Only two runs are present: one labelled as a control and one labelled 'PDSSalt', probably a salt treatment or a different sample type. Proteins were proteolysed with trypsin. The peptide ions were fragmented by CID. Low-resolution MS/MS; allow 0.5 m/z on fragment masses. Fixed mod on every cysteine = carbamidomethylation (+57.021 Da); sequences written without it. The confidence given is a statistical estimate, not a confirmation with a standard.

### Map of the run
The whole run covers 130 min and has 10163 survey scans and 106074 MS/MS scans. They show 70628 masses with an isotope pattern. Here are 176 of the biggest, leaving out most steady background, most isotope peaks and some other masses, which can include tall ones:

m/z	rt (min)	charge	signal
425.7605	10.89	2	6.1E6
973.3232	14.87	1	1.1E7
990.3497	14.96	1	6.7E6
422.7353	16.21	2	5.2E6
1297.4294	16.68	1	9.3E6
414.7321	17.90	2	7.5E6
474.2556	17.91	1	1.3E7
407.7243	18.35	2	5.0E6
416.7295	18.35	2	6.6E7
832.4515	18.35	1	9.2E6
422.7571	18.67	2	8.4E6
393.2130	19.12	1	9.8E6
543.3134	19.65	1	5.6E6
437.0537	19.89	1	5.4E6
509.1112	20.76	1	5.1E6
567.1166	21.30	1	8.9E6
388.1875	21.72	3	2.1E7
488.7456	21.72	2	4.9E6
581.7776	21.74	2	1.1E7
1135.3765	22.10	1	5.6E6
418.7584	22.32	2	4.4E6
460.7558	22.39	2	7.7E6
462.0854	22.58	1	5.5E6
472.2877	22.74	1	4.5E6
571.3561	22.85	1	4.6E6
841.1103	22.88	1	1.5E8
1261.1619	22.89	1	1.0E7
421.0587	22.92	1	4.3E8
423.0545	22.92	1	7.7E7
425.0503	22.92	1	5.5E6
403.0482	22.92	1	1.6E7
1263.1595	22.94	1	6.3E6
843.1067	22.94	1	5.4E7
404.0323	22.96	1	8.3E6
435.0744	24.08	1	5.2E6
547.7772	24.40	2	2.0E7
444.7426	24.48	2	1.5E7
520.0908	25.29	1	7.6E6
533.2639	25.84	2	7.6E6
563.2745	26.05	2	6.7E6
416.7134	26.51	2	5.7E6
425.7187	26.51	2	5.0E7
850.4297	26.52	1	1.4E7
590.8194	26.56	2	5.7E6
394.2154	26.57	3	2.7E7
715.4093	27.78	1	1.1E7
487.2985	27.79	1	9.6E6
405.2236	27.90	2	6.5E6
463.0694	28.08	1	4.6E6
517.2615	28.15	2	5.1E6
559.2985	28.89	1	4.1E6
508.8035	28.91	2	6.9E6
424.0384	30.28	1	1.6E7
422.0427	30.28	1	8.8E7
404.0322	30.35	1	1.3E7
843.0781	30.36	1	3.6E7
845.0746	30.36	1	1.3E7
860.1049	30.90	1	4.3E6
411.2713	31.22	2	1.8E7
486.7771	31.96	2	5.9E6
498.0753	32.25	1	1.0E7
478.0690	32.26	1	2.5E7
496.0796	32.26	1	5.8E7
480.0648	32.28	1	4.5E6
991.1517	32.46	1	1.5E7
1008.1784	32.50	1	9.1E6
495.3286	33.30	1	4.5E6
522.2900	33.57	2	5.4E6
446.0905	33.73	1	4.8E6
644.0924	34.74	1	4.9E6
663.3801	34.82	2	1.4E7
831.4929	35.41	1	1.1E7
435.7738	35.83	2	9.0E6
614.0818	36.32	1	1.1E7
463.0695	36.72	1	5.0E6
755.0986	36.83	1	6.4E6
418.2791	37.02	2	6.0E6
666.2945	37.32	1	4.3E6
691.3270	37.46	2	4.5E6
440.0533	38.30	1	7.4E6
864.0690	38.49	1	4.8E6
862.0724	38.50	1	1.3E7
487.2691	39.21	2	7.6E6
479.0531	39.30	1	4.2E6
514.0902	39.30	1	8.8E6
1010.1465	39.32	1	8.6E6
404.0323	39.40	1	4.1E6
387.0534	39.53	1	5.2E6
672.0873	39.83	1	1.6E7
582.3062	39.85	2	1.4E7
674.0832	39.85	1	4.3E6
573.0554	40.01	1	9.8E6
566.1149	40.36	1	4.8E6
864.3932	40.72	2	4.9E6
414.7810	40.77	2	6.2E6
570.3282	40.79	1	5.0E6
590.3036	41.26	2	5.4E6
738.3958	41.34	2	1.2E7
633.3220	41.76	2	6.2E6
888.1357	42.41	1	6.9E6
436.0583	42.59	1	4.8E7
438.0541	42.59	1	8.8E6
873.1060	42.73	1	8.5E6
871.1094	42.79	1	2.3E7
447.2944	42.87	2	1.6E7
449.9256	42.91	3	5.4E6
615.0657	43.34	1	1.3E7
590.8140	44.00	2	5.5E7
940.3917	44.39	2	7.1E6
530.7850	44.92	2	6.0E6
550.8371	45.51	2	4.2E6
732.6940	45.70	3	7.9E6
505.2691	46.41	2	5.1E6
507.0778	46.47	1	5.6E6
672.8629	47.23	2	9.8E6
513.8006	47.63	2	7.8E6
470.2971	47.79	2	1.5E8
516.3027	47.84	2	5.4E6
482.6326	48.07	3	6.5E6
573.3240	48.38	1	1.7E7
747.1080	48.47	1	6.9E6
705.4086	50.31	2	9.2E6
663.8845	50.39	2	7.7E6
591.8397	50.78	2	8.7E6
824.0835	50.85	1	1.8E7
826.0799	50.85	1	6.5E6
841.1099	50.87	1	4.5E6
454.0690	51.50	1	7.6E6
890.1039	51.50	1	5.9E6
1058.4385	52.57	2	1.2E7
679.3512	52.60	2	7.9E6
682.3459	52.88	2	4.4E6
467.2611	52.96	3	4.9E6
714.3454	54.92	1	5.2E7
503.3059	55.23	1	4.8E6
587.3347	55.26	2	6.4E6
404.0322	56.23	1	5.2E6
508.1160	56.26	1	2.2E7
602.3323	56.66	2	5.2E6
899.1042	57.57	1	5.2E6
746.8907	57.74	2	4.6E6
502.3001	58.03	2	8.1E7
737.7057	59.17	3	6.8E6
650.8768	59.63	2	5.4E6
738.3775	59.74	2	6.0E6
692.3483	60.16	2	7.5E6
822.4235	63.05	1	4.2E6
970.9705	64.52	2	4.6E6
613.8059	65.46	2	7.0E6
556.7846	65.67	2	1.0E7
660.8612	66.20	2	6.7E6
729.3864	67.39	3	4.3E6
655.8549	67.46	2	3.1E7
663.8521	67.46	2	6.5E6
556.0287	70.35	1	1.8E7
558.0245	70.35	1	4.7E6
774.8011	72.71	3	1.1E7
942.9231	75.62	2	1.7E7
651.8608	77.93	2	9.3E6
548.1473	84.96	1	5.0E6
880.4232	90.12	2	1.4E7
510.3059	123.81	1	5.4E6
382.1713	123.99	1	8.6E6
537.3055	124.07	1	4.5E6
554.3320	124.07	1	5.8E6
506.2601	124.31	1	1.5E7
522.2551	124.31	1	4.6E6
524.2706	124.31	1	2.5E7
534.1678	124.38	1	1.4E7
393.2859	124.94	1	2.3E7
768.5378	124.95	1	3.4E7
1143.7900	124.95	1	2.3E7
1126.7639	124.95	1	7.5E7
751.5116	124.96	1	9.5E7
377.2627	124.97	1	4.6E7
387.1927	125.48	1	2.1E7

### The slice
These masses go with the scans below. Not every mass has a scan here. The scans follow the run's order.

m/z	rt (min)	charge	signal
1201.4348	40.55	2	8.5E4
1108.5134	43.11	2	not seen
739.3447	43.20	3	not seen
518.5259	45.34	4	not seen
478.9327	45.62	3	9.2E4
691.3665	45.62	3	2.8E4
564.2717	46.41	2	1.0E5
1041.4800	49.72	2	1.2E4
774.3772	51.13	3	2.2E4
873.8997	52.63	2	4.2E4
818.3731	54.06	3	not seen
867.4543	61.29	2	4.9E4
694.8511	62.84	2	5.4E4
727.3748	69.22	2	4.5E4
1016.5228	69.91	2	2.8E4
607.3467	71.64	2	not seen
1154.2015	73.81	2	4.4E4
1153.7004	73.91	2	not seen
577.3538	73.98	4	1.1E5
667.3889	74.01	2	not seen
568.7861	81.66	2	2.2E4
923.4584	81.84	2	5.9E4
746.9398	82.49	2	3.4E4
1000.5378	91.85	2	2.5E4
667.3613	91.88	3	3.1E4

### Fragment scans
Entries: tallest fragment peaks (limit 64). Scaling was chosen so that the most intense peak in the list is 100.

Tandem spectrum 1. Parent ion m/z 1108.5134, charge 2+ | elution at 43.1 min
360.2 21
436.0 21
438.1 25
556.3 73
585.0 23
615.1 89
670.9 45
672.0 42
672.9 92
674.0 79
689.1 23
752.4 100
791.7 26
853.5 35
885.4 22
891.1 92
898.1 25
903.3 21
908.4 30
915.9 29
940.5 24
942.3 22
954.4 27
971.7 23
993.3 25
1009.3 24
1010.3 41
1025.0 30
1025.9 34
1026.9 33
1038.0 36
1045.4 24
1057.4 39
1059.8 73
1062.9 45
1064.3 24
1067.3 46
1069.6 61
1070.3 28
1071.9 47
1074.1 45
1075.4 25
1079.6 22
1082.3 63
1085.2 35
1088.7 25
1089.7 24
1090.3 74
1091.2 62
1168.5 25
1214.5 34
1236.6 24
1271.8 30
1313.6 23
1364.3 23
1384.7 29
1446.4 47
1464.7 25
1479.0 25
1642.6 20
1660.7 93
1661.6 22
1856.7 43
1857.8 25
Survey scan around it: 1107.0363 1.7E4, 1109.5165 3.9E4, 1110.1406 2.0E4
Marked peaks: 360.2 y3 +VNK, 556.3 y5 +PV, 752.4 y7 +PV, 853.5 y8 +T, 940.5 y9 +S, 1069.6 y10 +E, 1313.6 y12 +ED, 1384.7 y13 +A, 903.3 b9, 1660.7 b16, 1856.7 b18 +PV, 885.4 b9-H2O, 1642.6 b16-H2O, 1661.6 b16 isotope, 1857.8 b18 isotope
ID: SDEAAETQAEDESTPVPVVNK
Posterior probability: 90%

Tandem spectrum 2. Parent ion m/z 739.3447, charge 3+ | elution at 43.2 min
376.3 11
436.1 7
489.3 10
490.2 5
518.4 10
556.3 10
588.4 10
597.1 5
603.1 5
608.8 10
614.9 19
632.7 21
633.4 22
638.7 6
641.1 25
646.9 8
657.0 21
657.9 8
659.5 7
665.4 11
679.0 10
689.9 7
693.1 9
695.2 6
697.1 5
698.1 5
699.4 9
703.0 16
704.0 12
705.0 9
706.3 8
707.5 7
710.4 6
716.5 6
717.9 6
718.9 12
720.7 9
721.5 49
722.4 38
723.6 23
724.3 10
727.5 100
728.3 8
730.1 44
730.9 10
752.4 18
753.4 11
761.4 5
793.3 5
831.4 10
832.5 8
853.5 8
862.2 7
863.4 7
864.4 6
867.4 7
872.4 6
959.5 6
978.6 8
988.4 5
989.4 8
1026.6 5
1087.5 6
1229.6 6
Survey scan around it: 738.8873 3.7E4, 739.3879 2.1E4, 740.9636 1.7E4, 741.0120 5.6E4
Same neutral mass as scan 1, at another charge and at about the same time. Shared peaks include scan 1's y5, y7 and y8.
Marked peaks: 556.3 y5, 752.4 y7 +PV, 853.5 y8 +T, 693.1 y13²⁺, 603.1 b6, 638.7 b12²⁺, 978.6 b19²⁺, 753.4 y7 isotope
ID: SDEAAETQAEDESTPVPVVNK
Posterior probability: 90%

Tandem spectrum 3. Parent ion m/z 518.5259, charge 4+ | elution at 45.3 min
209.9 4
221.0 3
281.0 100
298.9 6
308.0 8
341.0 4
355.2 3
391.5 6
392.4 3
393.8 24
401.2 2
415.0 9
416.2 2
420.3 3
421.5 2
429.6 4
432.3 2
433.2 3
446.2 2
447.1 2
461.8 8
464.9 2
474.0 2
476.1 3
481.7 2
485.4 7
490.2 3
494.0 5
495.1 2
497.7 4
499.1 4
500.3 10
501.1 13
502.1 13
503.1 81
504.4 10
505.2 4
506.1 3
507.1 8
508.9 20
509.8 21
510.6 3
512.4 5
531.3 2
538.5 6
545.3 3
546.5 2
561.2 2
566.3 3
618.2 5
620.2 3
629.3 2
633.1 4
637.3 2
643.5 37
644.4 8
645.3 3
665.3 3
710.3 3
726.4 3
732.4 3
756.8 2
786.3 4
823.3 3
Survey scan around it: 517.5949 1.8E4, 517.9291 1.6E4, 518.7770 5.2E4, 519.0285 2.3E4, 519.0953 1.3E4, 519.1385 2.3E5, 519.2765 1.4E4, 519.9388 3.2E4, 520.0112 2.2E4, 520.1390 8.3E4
Marked peaks: 490.2 y4, 281.0 y5²⁺ +A, 618.2 y6 +G, 461.8 b14³⁺, 504.4 b16³⁺ +AG, 393.8 b8²⁺ or y8²⁺, 643.5 y13²⁺ or b13²⁺
ID: AAALNHHAAAFPLPAGADLSR
Posterior probability: 99%

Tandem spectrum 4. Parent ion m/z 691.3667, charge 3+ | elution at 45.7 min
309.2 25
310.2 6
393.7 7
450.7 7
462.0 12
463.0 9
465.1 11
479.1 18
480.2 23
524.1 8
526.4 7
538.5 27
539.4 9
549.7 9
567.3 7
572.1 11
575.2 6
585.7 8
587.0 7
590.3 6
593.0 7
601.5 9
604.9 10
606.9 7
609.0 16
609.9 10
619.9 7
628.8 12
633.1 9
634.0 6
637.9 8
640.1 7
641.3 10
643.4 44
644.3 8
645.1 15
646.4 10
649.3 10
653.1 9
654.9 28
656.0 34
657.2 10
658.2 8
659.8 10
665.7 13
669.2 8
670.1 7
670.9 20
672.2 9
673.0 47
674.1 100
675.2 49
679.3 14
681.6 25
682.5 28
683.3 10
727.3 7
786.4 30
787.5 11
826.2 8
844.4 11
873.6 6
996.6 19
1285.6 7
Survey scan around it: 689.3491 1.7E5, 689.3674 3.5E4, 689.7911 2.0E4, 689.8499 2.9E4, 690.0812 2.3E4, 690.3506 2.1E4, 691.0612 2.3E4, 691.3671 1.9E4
Marked peaks: 996.6 y10, 572.1 y11²⁺ +F, 679.3 y14²⁺ +AAA, 465.1 b10²⁺, 587.0 b12²⁺ +FP, 727.3 b15²⁺ +LPA, 672.2 y7-NH3, 309.2 b4-H2O, 643.4 y13²⁺ or b13²⁺, 786.4 y8 or b8
ID: AAALNHHAAAFPLPAGADLSR isolated at M+1
Posterior probability: 50%

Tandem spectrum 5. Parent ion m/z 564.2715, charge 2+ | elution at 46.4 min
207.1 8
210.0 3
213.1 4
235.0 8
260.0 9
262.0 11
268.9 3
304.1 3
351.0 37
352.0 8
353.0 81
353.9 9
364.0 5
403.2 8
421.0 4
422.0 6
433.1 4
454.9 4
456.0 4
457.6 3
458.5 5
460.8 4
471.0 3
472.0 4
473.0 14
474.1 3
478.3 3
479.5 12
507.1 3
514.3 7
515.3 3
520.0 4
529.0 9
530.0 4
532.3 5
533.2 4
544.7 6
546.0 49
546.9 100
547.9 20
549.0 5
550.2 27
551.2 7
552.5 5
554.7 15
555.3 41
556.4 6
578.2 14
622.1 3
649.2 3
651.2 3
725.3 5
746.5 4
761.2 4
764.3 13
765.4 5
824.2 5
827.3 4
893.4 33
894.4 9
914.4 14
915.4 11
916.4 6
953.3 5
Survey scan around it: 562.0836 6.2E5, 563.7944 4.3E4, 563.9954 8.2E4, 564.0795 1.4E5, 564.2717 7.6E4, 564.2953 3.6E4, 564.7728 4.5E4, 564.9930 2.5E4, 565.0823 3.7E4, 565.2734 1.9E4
Marked peaks: 304.1 y2 +ER, 403.2 y3 +V, 550.2 y4 +F, 649.2 y5 +V, 764.3 y6 +D, 893.4 y7 +E, 529.0 y8²⁺ +Y, 235.0 b2 +AY, 364.0 b3 +E, 578.2 b5 +DV, 725.3 b6 +F, 953.3 b8 +VE, 532.3 y4-H2O, 207.1 a2, 555.3 precursor-H2O²⁺, 551.2 y4 isotope, 765.4 y6 isotope, 894.4 y7 isotope
ID: AYEDVFVER
Posterior probability: 99%

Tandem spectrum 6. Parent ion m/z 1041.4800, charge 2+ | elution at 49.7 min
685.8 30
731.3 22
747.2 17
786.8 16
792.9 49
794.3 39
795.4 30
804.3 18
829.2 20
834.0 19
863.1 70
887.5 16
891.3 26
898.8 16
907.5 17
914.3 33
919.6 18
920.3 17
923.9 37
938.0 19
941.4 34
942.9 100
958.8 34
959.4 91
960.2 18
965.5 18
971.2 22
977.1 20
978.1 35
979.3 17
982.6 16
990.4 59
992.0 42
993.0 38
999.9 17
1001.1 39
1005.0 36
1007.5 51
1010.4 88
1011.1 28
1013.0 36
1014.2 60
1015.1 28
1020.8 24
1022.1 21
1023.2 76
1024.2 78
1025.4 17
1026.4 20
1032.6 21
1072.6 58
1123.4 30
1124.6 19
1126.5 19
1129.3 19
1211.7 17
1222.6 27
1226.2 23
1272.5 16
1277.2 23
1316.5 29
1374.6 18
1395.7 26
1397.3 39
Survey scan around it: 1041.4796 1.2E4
Marked peaks: 1010.4 y10, 1123.4 y11 +I, 1222.6 y12 +V, 992.0 y20²⁺, 731.3 b8, 959.4 b10 +EV, 1072.6 b11 +I, 1032.6 precursor-H2O²⁺, 1124.6 y11 isotope
ID: VVGTGEGMEVISDTDTGTDAK
Posterior probability: 90%

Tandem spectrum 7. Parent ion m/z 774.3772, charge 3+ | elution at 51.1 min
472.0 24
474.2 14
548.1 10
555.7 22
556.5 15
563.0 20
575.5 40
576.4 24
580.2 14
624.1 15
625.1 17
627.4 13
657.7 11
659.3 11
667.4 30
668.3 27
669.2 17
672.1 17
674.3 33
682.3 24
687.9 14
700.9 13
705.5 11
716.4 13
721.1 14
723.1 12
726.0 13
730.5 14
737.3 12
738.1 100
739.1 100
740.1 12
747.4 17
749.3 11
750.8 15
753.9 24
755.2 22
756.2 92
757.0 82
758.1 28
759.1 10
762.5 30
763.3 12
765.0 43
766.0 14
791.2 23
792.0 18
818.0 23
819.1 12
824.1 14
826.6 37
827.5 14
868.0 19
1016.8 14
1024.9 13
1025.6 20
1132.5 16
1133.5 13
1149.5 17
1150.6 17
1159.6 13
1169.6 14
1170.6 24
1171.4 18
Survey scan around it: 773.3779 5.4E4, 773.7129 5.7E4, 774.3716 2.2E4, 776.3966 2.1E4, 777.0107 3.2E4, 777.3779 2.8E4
Marked peaks: nothing assigned
ID: no peptide assigned

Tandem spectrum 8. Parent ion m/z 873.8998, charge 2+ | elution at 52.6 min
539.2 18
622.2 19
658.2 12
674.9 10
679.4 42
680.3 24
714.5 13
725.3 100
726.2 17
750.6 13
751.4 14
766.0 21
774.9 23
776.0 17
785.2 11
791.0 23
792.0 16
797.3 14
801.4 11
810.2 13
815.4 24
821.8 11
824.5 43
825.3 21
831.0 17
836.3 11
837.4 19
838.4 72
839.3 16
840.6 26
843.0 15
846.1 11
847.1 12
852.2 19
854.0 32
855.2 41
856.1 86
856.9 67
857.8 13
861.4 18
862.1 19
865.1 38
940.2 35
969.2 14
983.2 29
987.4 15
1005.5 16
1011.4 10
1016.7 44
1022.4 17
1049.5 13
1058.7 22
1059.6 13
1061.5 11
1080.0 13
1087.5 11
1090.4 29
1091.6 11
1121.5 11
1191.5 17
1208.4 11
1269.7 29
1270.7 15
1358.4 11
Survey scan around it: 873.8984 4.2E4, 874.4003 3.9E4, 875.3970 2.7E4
Marked peaks: 539.2 y5, 725.3 y7 +GE, 838.4 y8 +I, 1269.7 y13, 766.0 y15²⁺ +NF, 622.2 b6, 1022.4 b10, 1208.4 b12 +GE, 1005.5 b10-NH3, 1061.5 b11-H2O, 1191.5 b12-NH3, 865.1 precursor-H2O²⁺, 726.2 y7 isotope, 839.3 y8 isotope, 1270.7 y13 isotope
ID: TDNFGSSSLIGEGSYGR
Posterior probability: 90%

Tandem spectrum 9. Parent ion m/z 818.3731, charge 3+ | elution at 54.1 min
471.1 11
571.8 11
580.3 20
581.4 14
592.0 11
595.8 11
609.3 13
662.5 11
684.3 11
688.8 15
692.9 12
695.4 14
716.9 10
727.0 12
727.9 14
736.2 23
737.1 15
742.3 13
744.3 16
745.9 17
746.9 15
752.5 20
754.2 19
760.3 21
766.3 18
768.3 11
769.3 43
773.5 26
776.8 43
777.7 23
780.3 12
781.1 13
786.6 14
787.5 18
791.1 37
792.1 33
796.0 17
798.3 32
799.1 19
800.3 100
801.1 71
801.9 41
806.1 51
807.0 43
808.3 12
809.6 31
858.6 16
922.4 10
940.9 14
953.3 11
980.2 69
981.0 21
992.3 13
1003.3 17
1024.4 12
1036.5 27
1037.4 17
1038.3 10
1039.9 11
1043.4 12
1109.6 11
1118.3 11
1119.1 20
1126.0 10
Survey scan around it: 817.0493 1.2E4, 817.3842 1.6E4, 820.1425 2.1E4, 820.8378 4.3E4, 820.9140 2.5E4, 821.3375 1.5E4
Marked peaks: nothing assigned
ID: no confident match

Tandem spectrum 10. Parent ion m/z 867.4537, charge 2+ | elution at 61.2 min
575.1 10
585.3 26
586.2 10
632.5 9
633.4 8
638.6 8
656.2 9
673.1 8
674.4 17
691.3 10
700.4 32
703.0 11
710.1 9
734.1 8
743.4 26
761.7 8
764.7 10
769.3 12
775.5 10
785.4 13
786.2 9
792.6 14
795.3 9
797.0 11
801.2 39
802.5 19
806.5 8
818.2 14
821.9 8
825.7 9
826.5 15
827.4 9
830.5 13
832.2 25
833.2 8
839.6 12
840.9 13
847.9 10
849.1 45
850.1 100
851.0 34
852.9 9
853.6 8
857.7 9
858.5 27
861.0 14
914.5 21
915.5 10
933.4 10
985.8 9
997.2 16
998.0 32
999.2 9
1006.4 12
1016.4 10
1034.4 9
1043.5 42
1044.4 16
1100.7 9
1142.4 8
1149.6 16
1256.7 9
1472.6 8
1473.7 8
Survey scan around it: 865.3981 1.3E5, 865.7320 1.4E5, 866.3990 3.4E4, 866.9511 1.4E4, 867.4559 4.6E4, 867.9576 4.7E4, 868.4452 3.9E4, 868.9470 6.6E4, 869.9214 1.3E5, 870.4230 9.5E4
Marked peaks: 585.3 y5, 700.4 y6 +D, 801.2 y7 +T, 914.5 y8 +L, 1043.5 y9 +E, 1256.7 y11 +NV, 743.4 y13²⁺ +TQ, 691.3 b6, 933.4 b8 +EL, 1034.4 b9 +T, 1149.6 b10 +D, 1472.6 b13 +PII, 674.4 b6-NH3, 1016.4 b9-H2O, 1006.4 a9, 858.5 precursor-H2O²⁺, 586.2 y5 isotope, 1044.4 y9 isotope, 1473.7 b13 isotope
ID: TFTQNVELTDPIISR
Posterior probability: 99%

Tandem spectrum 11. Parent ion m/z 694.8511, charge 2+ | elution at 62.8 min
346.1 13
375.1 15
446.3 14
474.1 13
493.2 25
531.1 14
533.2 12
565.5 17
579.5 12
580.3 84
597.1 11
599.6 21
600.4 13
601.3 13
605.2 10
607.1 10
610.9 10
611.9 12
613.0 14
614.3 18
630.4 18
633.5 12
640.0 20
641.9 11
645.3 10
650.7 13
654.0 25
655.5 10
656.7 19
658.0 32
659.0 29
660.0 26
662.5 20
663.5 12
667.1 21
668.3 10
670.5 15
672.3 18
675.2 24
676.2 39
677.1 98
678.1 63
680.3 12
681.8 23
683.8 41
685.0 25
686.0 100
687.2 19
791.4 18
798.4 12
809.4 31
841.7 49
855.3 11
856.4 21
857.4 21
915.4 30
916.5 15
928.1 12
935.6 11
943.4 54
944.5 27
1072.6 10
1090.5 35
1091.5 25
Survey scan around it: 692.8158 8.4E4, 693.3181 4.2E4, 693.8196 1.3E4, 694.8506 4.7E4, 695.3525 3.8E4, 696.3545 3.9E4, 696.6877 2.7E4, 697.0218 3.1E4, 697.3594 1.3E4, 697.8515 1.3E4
Marked peaks: 346.1 y4, 493.2 y5 +F, 580.3 y6 +S, 856.4 y8 +YI, 943.4 y9 +S, 1090.5 y10 +F, 645.3 y13²⁺ +AGA, 446.3 b5, 533.2 b6 +S, 809.4 b8 +YI, 791.4 b8-H2O, 686.0 precursor-H2O²⁺, 944.5 y9 isotope, 1091.5 y10 isotope
ID: VAGAFSYISFGGGR
Posterior probability: 99%

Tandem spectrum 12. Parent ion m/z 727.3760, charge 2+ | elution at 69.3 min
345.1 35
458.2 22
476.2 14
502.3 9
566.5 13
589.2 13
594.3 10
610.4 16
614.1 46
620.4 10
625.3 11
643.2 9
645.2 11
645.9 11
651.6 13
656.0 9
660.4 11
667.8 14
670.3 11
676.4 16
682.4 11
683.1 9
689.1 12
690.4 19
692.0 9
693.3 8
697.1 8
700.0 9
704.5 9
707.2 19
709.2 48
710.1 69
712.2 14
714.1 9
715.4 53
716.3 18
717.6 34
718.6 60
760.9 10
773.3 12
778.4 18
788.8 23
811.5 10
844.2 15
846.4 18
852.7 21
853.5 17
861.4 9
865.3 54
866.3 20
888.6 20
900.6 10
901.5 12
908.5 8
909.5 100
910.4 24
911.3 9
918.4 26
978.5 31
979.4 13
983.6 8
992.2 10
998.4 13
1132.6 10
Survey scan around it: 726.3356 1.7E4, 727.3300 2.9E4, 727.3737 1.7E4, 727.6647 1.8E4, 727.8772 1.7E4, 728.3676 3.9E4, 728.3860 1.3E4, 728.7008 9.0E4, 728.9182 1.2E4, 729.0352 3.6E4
Marked peaks: 778.4 y7, 865.3 y8 +S, 978.5 y9 +I, 610.4 y12²⁺ +AGL, 476.2 b5, 676.4 b7 +IS, 918.4 b10 +GNA, 1132.6 b12 +DV, 345.1 b4-H2O, 458.2 b5-H2O, 715.4 b8-H2O, 901.5 b10-NH3, 718.6 precursor-H2O²⁺, 716.3 b8-H2O isotope, 866.3 y8 isotope, 979.4 y9 isotope
ID: SFAGLISGNADVFR
Posterior probability: 90%

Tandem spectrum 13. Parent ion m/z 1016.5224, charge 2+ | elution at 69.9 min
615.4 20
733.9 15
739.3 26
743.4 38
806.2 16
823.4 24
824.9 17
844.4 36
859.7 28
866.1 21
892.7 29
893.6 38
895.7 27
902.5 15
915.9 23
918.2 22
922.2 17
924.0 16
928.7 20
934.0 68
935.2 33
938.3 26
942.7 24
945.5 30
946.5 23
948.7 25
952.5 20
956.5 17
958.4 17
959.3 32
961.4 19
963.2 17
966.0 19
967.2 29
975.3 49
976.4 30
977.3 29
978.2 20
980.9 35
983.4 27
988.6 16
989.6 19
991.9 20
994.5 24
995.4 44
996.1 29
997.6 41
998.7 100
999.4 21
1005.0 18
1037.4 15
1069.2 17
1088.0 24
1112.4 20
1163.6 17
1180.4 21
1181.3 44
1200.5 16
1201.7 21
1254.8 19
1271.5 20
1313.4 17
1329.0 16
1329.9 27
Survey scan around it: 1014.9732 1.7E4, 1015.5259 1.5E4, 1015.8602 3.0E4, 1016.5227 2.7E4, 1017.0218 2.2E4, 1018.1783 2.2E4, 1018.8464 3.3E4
Marked peaks: 615.4 y5, 743.4 y7 +GA, 844.4 y8 +T, 945.5 y9 +T, 1163.6 y11 +SM, 956.5 b9, 1271.5 b12-H2O, 946.5 y9 isotope
ID: IVILDEADSMTTGAQQALR
Posterior probability: 90%

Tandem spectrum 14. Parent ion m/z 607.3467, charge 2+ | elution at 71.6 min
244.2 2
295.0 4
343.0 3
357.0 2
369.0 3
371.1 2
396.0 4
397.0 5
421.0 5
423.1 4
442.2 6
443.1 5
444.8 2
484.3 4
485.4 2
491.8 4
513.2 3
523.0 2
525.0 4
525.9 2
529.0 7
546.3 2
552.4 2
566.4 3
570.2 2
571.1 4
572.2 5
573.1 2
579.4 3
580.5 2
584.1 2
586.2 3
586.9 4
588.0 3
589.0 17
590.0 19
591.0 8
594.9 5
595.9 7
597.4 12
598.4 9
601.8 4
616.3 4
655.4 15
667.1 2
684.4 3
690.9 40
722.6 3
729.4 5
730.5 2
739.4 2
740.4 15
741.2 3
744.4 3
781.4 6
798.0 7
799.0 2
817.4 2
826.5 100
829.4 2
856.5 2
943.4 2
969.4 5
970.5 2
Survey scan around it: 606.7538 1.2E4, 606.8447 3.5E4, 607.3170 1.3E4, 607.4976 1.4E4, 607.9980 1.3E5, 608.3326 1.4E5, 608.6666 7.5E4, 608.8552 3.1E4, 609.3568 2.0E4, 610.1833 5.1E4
Marked peaks: 244.2 y2 +PK, 616.3 y6, 729.4 y7 +I, 943.4 y9 +DV, 484.3 b5, 597.4 b6 +I, 684.4 b7 +S, 856.5 b9 +GD, 969.4 b10 +L, 579.4 b6-H2O, 730.5 y7 isotope, 970.5 b10 isotope
ID: GVLDVISGDLPK isolated at M+1
Posterior probability: 90%

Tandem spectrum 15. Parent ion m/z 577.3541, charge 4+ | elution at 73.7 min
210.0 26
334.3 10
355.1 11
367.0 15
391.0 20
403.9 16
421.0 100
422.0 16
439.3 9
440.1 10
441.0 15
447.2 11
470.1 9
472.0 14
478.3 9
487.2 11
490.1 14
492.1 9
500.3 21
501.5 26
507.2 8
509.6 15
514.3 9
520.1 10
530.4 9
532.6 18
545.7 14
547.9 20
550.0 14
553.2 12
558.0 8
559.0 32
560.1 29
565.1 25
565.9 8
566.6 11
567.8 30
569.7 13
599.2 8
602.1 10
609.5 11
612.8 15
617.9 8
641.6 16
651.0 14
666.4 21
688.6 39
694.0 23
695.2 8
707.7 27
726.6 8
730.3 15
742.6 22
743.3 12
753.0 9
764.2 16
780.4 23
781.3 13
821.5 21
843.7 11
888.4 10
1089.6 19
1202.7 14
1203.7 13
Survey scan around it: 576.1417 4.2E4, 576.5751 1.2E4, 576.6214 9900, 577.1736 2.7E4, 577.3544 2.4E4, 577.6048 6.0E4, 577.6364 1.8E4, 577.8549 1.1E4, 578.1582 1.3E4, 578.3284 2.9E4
Marked peaks: 470.1 y4, 666.4 y6 +PV, 780.4 y7 +N, 609.5 y11²⁺, 355.1 b4, 1089.6 b12, 1202.7 b13 +I, 602.1 b13²⁺, 764.2 b16²⁺ +PNI, 781.3 y7 isotope, 1203.7 b13 isotope
ID: LLAGVTIAHGGVIPNINPVLLPK
Posterior probability: 60%
Close rivals: LLAGVTIAHGGVLPNINPVLLPK [30%]
The sequence fits with Ile and with Leu.

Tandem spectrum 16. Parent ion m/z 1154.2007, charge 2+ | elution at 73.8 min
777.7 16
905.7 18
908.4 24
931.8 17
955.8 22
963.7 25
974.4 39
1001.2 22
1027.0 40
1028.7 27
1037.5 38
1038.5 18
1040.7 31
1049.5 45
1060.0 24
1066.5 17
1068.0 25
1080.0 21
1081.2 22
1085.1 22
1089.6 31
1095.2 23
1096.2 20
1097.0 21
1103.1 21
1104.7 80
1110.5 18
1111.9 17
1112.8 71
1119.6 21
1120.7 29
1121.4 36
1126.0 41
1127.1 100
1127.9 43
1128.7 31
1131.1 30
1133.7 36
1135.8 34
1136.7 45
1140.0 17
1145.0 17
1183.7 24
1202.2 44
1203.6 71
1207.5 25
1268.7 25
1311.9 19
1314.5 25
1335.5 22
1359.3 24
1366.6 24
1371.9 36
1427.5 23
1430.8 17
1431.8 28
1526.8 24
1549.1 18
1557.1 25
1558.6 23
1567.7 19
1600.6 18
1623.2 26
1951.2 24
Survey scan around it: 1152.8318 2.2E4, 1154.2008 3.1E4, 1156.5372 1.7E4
Marked peaks: 1104.7 y10, 1430.8 y14, 1567.7 y15 +H, 1040.7 y21²⁺, 1089.6 b12, 1526.8 b16, 905.7 a10, 1145.0 precursor-H2O²⁺
ID: LLAGVTIAHGGVIPNINPVLLPK isolated at M+1
Posterior probability: 25%
Close rivals: LLAGVTIAHGGVLPNINPVLLPK isolated at M+1 [25%]
The sequence fits with Ile and with Leu.

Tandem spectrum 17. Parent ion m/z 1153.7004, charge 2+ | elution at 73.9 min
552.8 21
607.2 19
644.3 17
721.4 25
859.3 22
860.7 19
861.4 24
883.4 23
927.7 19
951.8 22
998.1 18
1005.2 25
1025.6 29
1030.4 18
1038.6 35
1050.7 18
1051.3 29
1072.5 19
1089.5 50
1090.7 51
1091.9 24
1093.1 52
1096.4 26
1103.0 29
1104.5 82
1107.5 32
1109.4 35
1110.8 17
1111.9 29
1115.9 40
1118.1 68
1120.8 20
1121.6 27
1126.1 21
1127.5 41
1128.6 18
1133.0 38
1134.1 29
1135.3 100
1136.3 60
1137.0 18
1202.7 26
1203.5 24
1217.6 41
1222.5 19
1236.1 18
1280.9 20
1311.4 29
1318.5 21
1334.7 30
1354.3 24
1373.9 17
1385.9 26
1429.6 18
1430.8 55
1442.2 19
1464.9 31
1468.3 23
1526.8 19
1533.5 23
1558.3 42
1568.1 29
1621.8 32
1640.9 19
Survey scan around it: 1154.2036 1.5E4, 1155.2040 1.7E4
Marked peaks: 1104.5 y10, 1217.6 y11 +I, 1373.9 y13 +GV, 1430.8 y14 +G, 1568.1 y15 +H, 1005.2 y20²⁺, 1089.5 b12, 1202.7 b13 +I, 1526.8 b16 +PNI, 1640.9 b17 +N, 721.4 b8-H2O, 1203.5 b13 isotope
ID: LLAGVTIAHGGVIPNINPVLLPK
Posterior probability: 60%
Close rivals: LLAGVTIAHGGVLPNINPVLLPK [30%]
The sequence fits with Ile and with Leu.

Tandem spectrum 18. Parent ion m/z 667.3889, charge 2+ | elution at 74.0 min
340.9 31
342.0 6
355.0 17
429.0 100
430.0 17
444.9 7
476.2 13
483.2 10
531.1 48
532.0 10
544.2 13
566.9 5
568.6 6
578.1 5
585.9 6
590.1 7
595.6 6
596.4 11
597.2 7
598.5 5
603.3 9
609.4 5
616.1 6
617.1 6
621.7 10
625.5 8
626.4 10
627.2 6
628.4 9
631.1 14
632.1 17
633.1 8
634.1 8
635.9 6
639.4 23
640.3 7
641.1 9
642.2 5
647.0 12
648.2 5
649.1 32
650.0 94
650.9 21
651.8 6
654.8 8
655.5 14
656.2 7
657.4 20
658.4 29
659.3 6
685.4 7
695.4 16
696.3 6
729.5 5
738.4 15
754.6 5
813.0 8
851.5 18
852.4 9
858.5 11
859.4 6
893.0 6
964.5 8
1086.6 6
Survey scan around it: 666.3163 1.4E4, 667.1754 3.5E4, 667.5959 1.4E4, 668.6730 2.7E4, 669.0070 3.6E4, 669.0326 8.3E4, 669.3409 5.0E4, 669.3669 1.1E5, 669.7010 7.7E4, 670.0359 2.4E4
Marked peaks: 476.2 y4, 639.4 y5 +Y, 738.4 y6 +V, 851.5 y7 +L, 964.5 y8 +L, 603.3 y11²⁺ +LGA, 483.2 b6, 596.4 b7 +L, 695.4 b8 +V, 858.5 b9 +Y, 1086.6 b11 +DI, 658.4 precursor-H2O²⁺, 640.3 y5 isotope, 696.3 b8 isotope, 852.4 y7 isotope, 859.4 b9 isotope
ID: GALGALLVYDITK
Posterior probability: 99%

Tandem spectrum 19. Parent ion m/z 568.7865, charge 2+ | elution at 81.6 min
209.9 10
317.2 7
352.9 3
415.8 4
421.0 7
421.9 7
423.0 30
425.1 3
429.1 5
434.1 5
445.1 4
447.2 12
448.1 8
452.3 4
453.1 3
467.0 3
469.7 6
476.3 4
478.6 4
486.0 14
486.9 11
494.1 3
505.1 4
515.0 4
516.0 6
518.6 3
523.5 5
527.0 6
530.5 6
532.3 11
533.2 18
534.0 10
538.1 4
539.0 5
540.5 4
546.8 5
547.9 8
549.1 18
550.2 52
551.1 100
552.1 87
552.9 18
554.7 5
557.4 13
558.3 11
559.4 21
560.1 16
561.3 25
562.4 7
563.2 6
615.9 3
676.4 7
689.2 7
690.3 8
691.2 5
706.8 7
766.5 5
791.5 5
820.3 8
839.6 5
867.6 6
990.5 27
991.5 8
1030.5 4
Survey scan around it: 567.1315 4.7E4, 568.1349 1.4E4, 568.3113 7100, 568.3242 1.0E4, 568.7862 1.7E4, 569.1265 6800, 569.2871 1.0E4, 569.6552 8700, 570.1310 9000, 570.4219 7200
Marked peaks: 317.2 y3 +GLK, 561.3 y5 +LM, 690.3 y6 +E, 791.5 y7 +T, 469.7 y8²⁺ +F, 447.2 b4, 820.3 b7 +ELM, 990.5 b9 +GL, 429.1 b4-H2O, 562.4 y5 isotope, 691.2 y6 isotope, 991.5 b9 isotope
ID: [-17.0265]-QSFTELMGLK
Posterior probability: 95%

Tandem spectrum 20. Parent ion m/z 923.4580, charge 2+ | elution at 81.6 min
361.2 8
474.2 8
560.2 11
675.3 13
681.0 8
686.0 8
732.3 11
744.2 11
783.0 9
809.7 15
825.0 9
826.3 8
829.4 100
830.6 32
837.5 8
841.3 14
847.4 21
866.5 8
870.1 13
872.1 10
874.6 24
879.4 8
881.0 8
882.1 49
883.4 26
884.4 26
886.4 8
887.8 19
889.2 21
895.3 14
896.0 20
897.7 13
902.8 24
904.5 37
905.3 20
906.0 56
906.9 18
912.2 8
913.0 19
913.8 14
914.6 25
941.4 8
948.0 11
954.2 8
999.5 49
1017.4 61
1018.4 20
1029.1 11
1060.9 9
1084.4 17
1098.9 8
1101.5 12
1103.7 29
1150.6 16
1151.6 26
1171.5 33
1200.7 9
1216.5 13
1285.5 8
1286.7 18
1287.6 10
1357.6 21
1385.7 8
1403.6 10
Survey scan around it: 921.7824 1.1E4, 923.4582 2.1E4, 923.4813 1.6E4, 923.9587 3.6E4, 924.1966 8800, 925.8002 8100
Marked peaks: 361.2 y3 +VDK, 474.2 y4 +L, 829.4 y7 +PEE, 999.5 y9 +GL, 1171.5 y11 +GD, 1286.7 y12 +D, 1357.6 y13 +A, 809.7 y15²⁺ +FL, 560.2 b5, 675.3 b6 +D, 847.4 b8 +GD, 904.5 b9 +G, 1017.4 b10 +L, 886.4 b9-H2O, 732.3 y6 or b7, 914.6 precursor-H2O²⁺, 830.6 y7 isotope, 1018.4 b10 isotope, 1287.6 y12 isotope
ID: DLFLADGDGLPEELVDK
Posterior probability: 99%

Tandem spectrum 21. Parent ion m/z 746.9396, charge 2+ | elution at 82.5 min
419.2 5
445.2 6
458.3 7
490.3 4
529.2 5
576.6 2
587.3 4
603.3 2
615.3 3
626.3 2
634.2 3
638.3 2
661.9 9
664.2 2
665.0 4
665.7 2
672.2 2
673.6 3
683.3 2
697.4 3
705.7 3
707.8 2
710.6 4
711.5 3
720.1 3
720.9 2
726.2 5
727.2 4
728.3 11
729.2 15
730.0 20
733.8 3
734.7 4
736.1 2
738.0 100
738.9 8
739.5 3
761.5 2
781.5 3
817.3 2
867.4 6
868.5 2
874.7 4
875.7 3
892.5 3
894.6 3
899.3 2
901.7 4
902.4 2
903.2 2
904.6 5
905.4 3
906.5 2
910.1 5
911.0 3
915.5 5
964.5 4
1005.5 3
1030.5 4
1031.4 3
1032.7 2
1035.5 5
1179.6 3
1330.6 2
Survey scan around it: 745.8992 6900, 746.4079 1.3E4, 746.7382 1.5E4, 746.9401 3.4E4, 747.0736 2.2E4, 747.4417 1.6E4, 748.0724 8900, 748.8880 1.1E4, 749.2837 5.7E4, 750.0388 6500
Marked peaks: 458.3 y4, 529.2 y5 +A, 867.4 y9, 1179.6 y12 +ALQ, 626.3 b6, 683.3 b7 +G, 964.5 b10 +PLA, 1035.5 b11 +A, 738.0 precursor-H2O²⁺, 868.5 y9 isotope
ID: SLLALQGPLAAPTLQ
Posterior probability: 25%

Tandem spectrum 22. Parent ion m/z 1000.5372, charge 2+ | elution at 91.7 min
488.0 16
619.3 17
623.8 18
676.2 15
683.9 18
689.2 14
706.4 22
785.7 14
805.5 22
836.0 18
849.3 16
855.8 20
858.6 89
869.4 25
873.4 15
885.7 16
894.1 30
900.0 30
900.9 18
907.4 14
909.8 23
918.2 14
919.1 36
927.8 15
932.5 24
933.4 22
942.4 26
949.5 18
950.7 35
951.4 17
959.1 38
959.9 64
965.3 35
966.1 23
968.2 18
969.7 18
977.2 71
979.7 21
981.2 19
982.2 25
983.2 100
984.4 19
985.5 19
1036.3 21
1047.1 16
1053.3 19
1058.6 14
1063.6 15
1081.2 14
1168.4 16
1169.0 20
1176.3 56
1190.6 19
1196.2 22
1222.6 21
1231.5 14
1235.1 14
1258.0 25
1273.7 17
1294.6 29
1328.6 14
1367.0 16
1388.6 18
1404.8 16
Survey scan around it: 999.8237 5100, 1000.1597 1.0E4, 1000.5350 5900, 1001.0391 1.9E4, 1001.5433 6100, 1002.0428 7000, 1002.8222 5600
Marked peaks: 706.4 y6, 805.5 y7 +V, 1273.7 y11, 1388.6 y12 +D, 858.6 y15²⁺ +PTE, 894.1 y16²⁺ +A, 1294.6 b12, 951.4 b9-NH3 or y17²⁺
ID: VNAPTEDQIVQVLEFIGK
Posterior probability: 99%

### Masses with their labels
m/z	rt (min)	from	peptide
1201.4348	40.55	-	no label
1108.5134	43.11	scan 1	SDEAAETQAEDESTPVPVVNK
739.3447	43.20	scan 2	SDEAAETQAEDESTPVPVVNK
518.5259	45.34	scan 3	AAALNHHAAAFPLPAGADLSR
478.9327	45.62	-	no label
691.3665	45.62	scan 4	AAALNHHAAAFPLPAGADLSR isolated at M+1 (only a guess)
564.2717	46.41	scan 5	AYEDVFVER
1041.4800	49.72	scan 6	VVGTGEGMEVISDTDTGTDAK
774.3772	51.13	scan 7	no label
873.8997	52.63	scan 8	TDNFGSSSLIGEGSYGR
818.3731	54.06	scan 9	no label
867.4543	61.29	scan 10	TFTQNVELTDPIISR
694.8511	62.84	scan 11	VAGAFSYISFGGGR
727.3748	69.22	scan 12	SFAGLISGNADVFR
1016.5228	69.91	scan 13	IVILDEADSMTTGAQQALR
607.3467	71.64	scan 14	GVLDVISGDLPK isolated at M+1
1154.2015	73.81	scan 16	LLAGVTIAHGGVIPNINPVLLPK isolated at M+1 (only a guess)
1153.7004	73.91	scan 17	LLAGVTIAHGGVIPNINPVLLPK (I or L uncertain)
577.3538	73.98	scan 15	LLAGVTIAHGGVIPNINPVLLPK (I or L uncertain)
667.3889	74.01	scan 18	GALGALLVYDITK
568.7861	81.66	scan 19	[-17.0265]-QSFTELMGLK
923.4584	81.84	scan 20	DLFLADGDGLPEELVDK
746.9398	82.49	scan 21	SLLALQGPLAAPTLQ (only a guess)
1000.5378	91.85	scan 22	VNAPTEDQIVQVLEFIGK
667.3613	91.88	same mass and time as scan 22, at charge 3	VNAPTEDQIVQVLEFIGK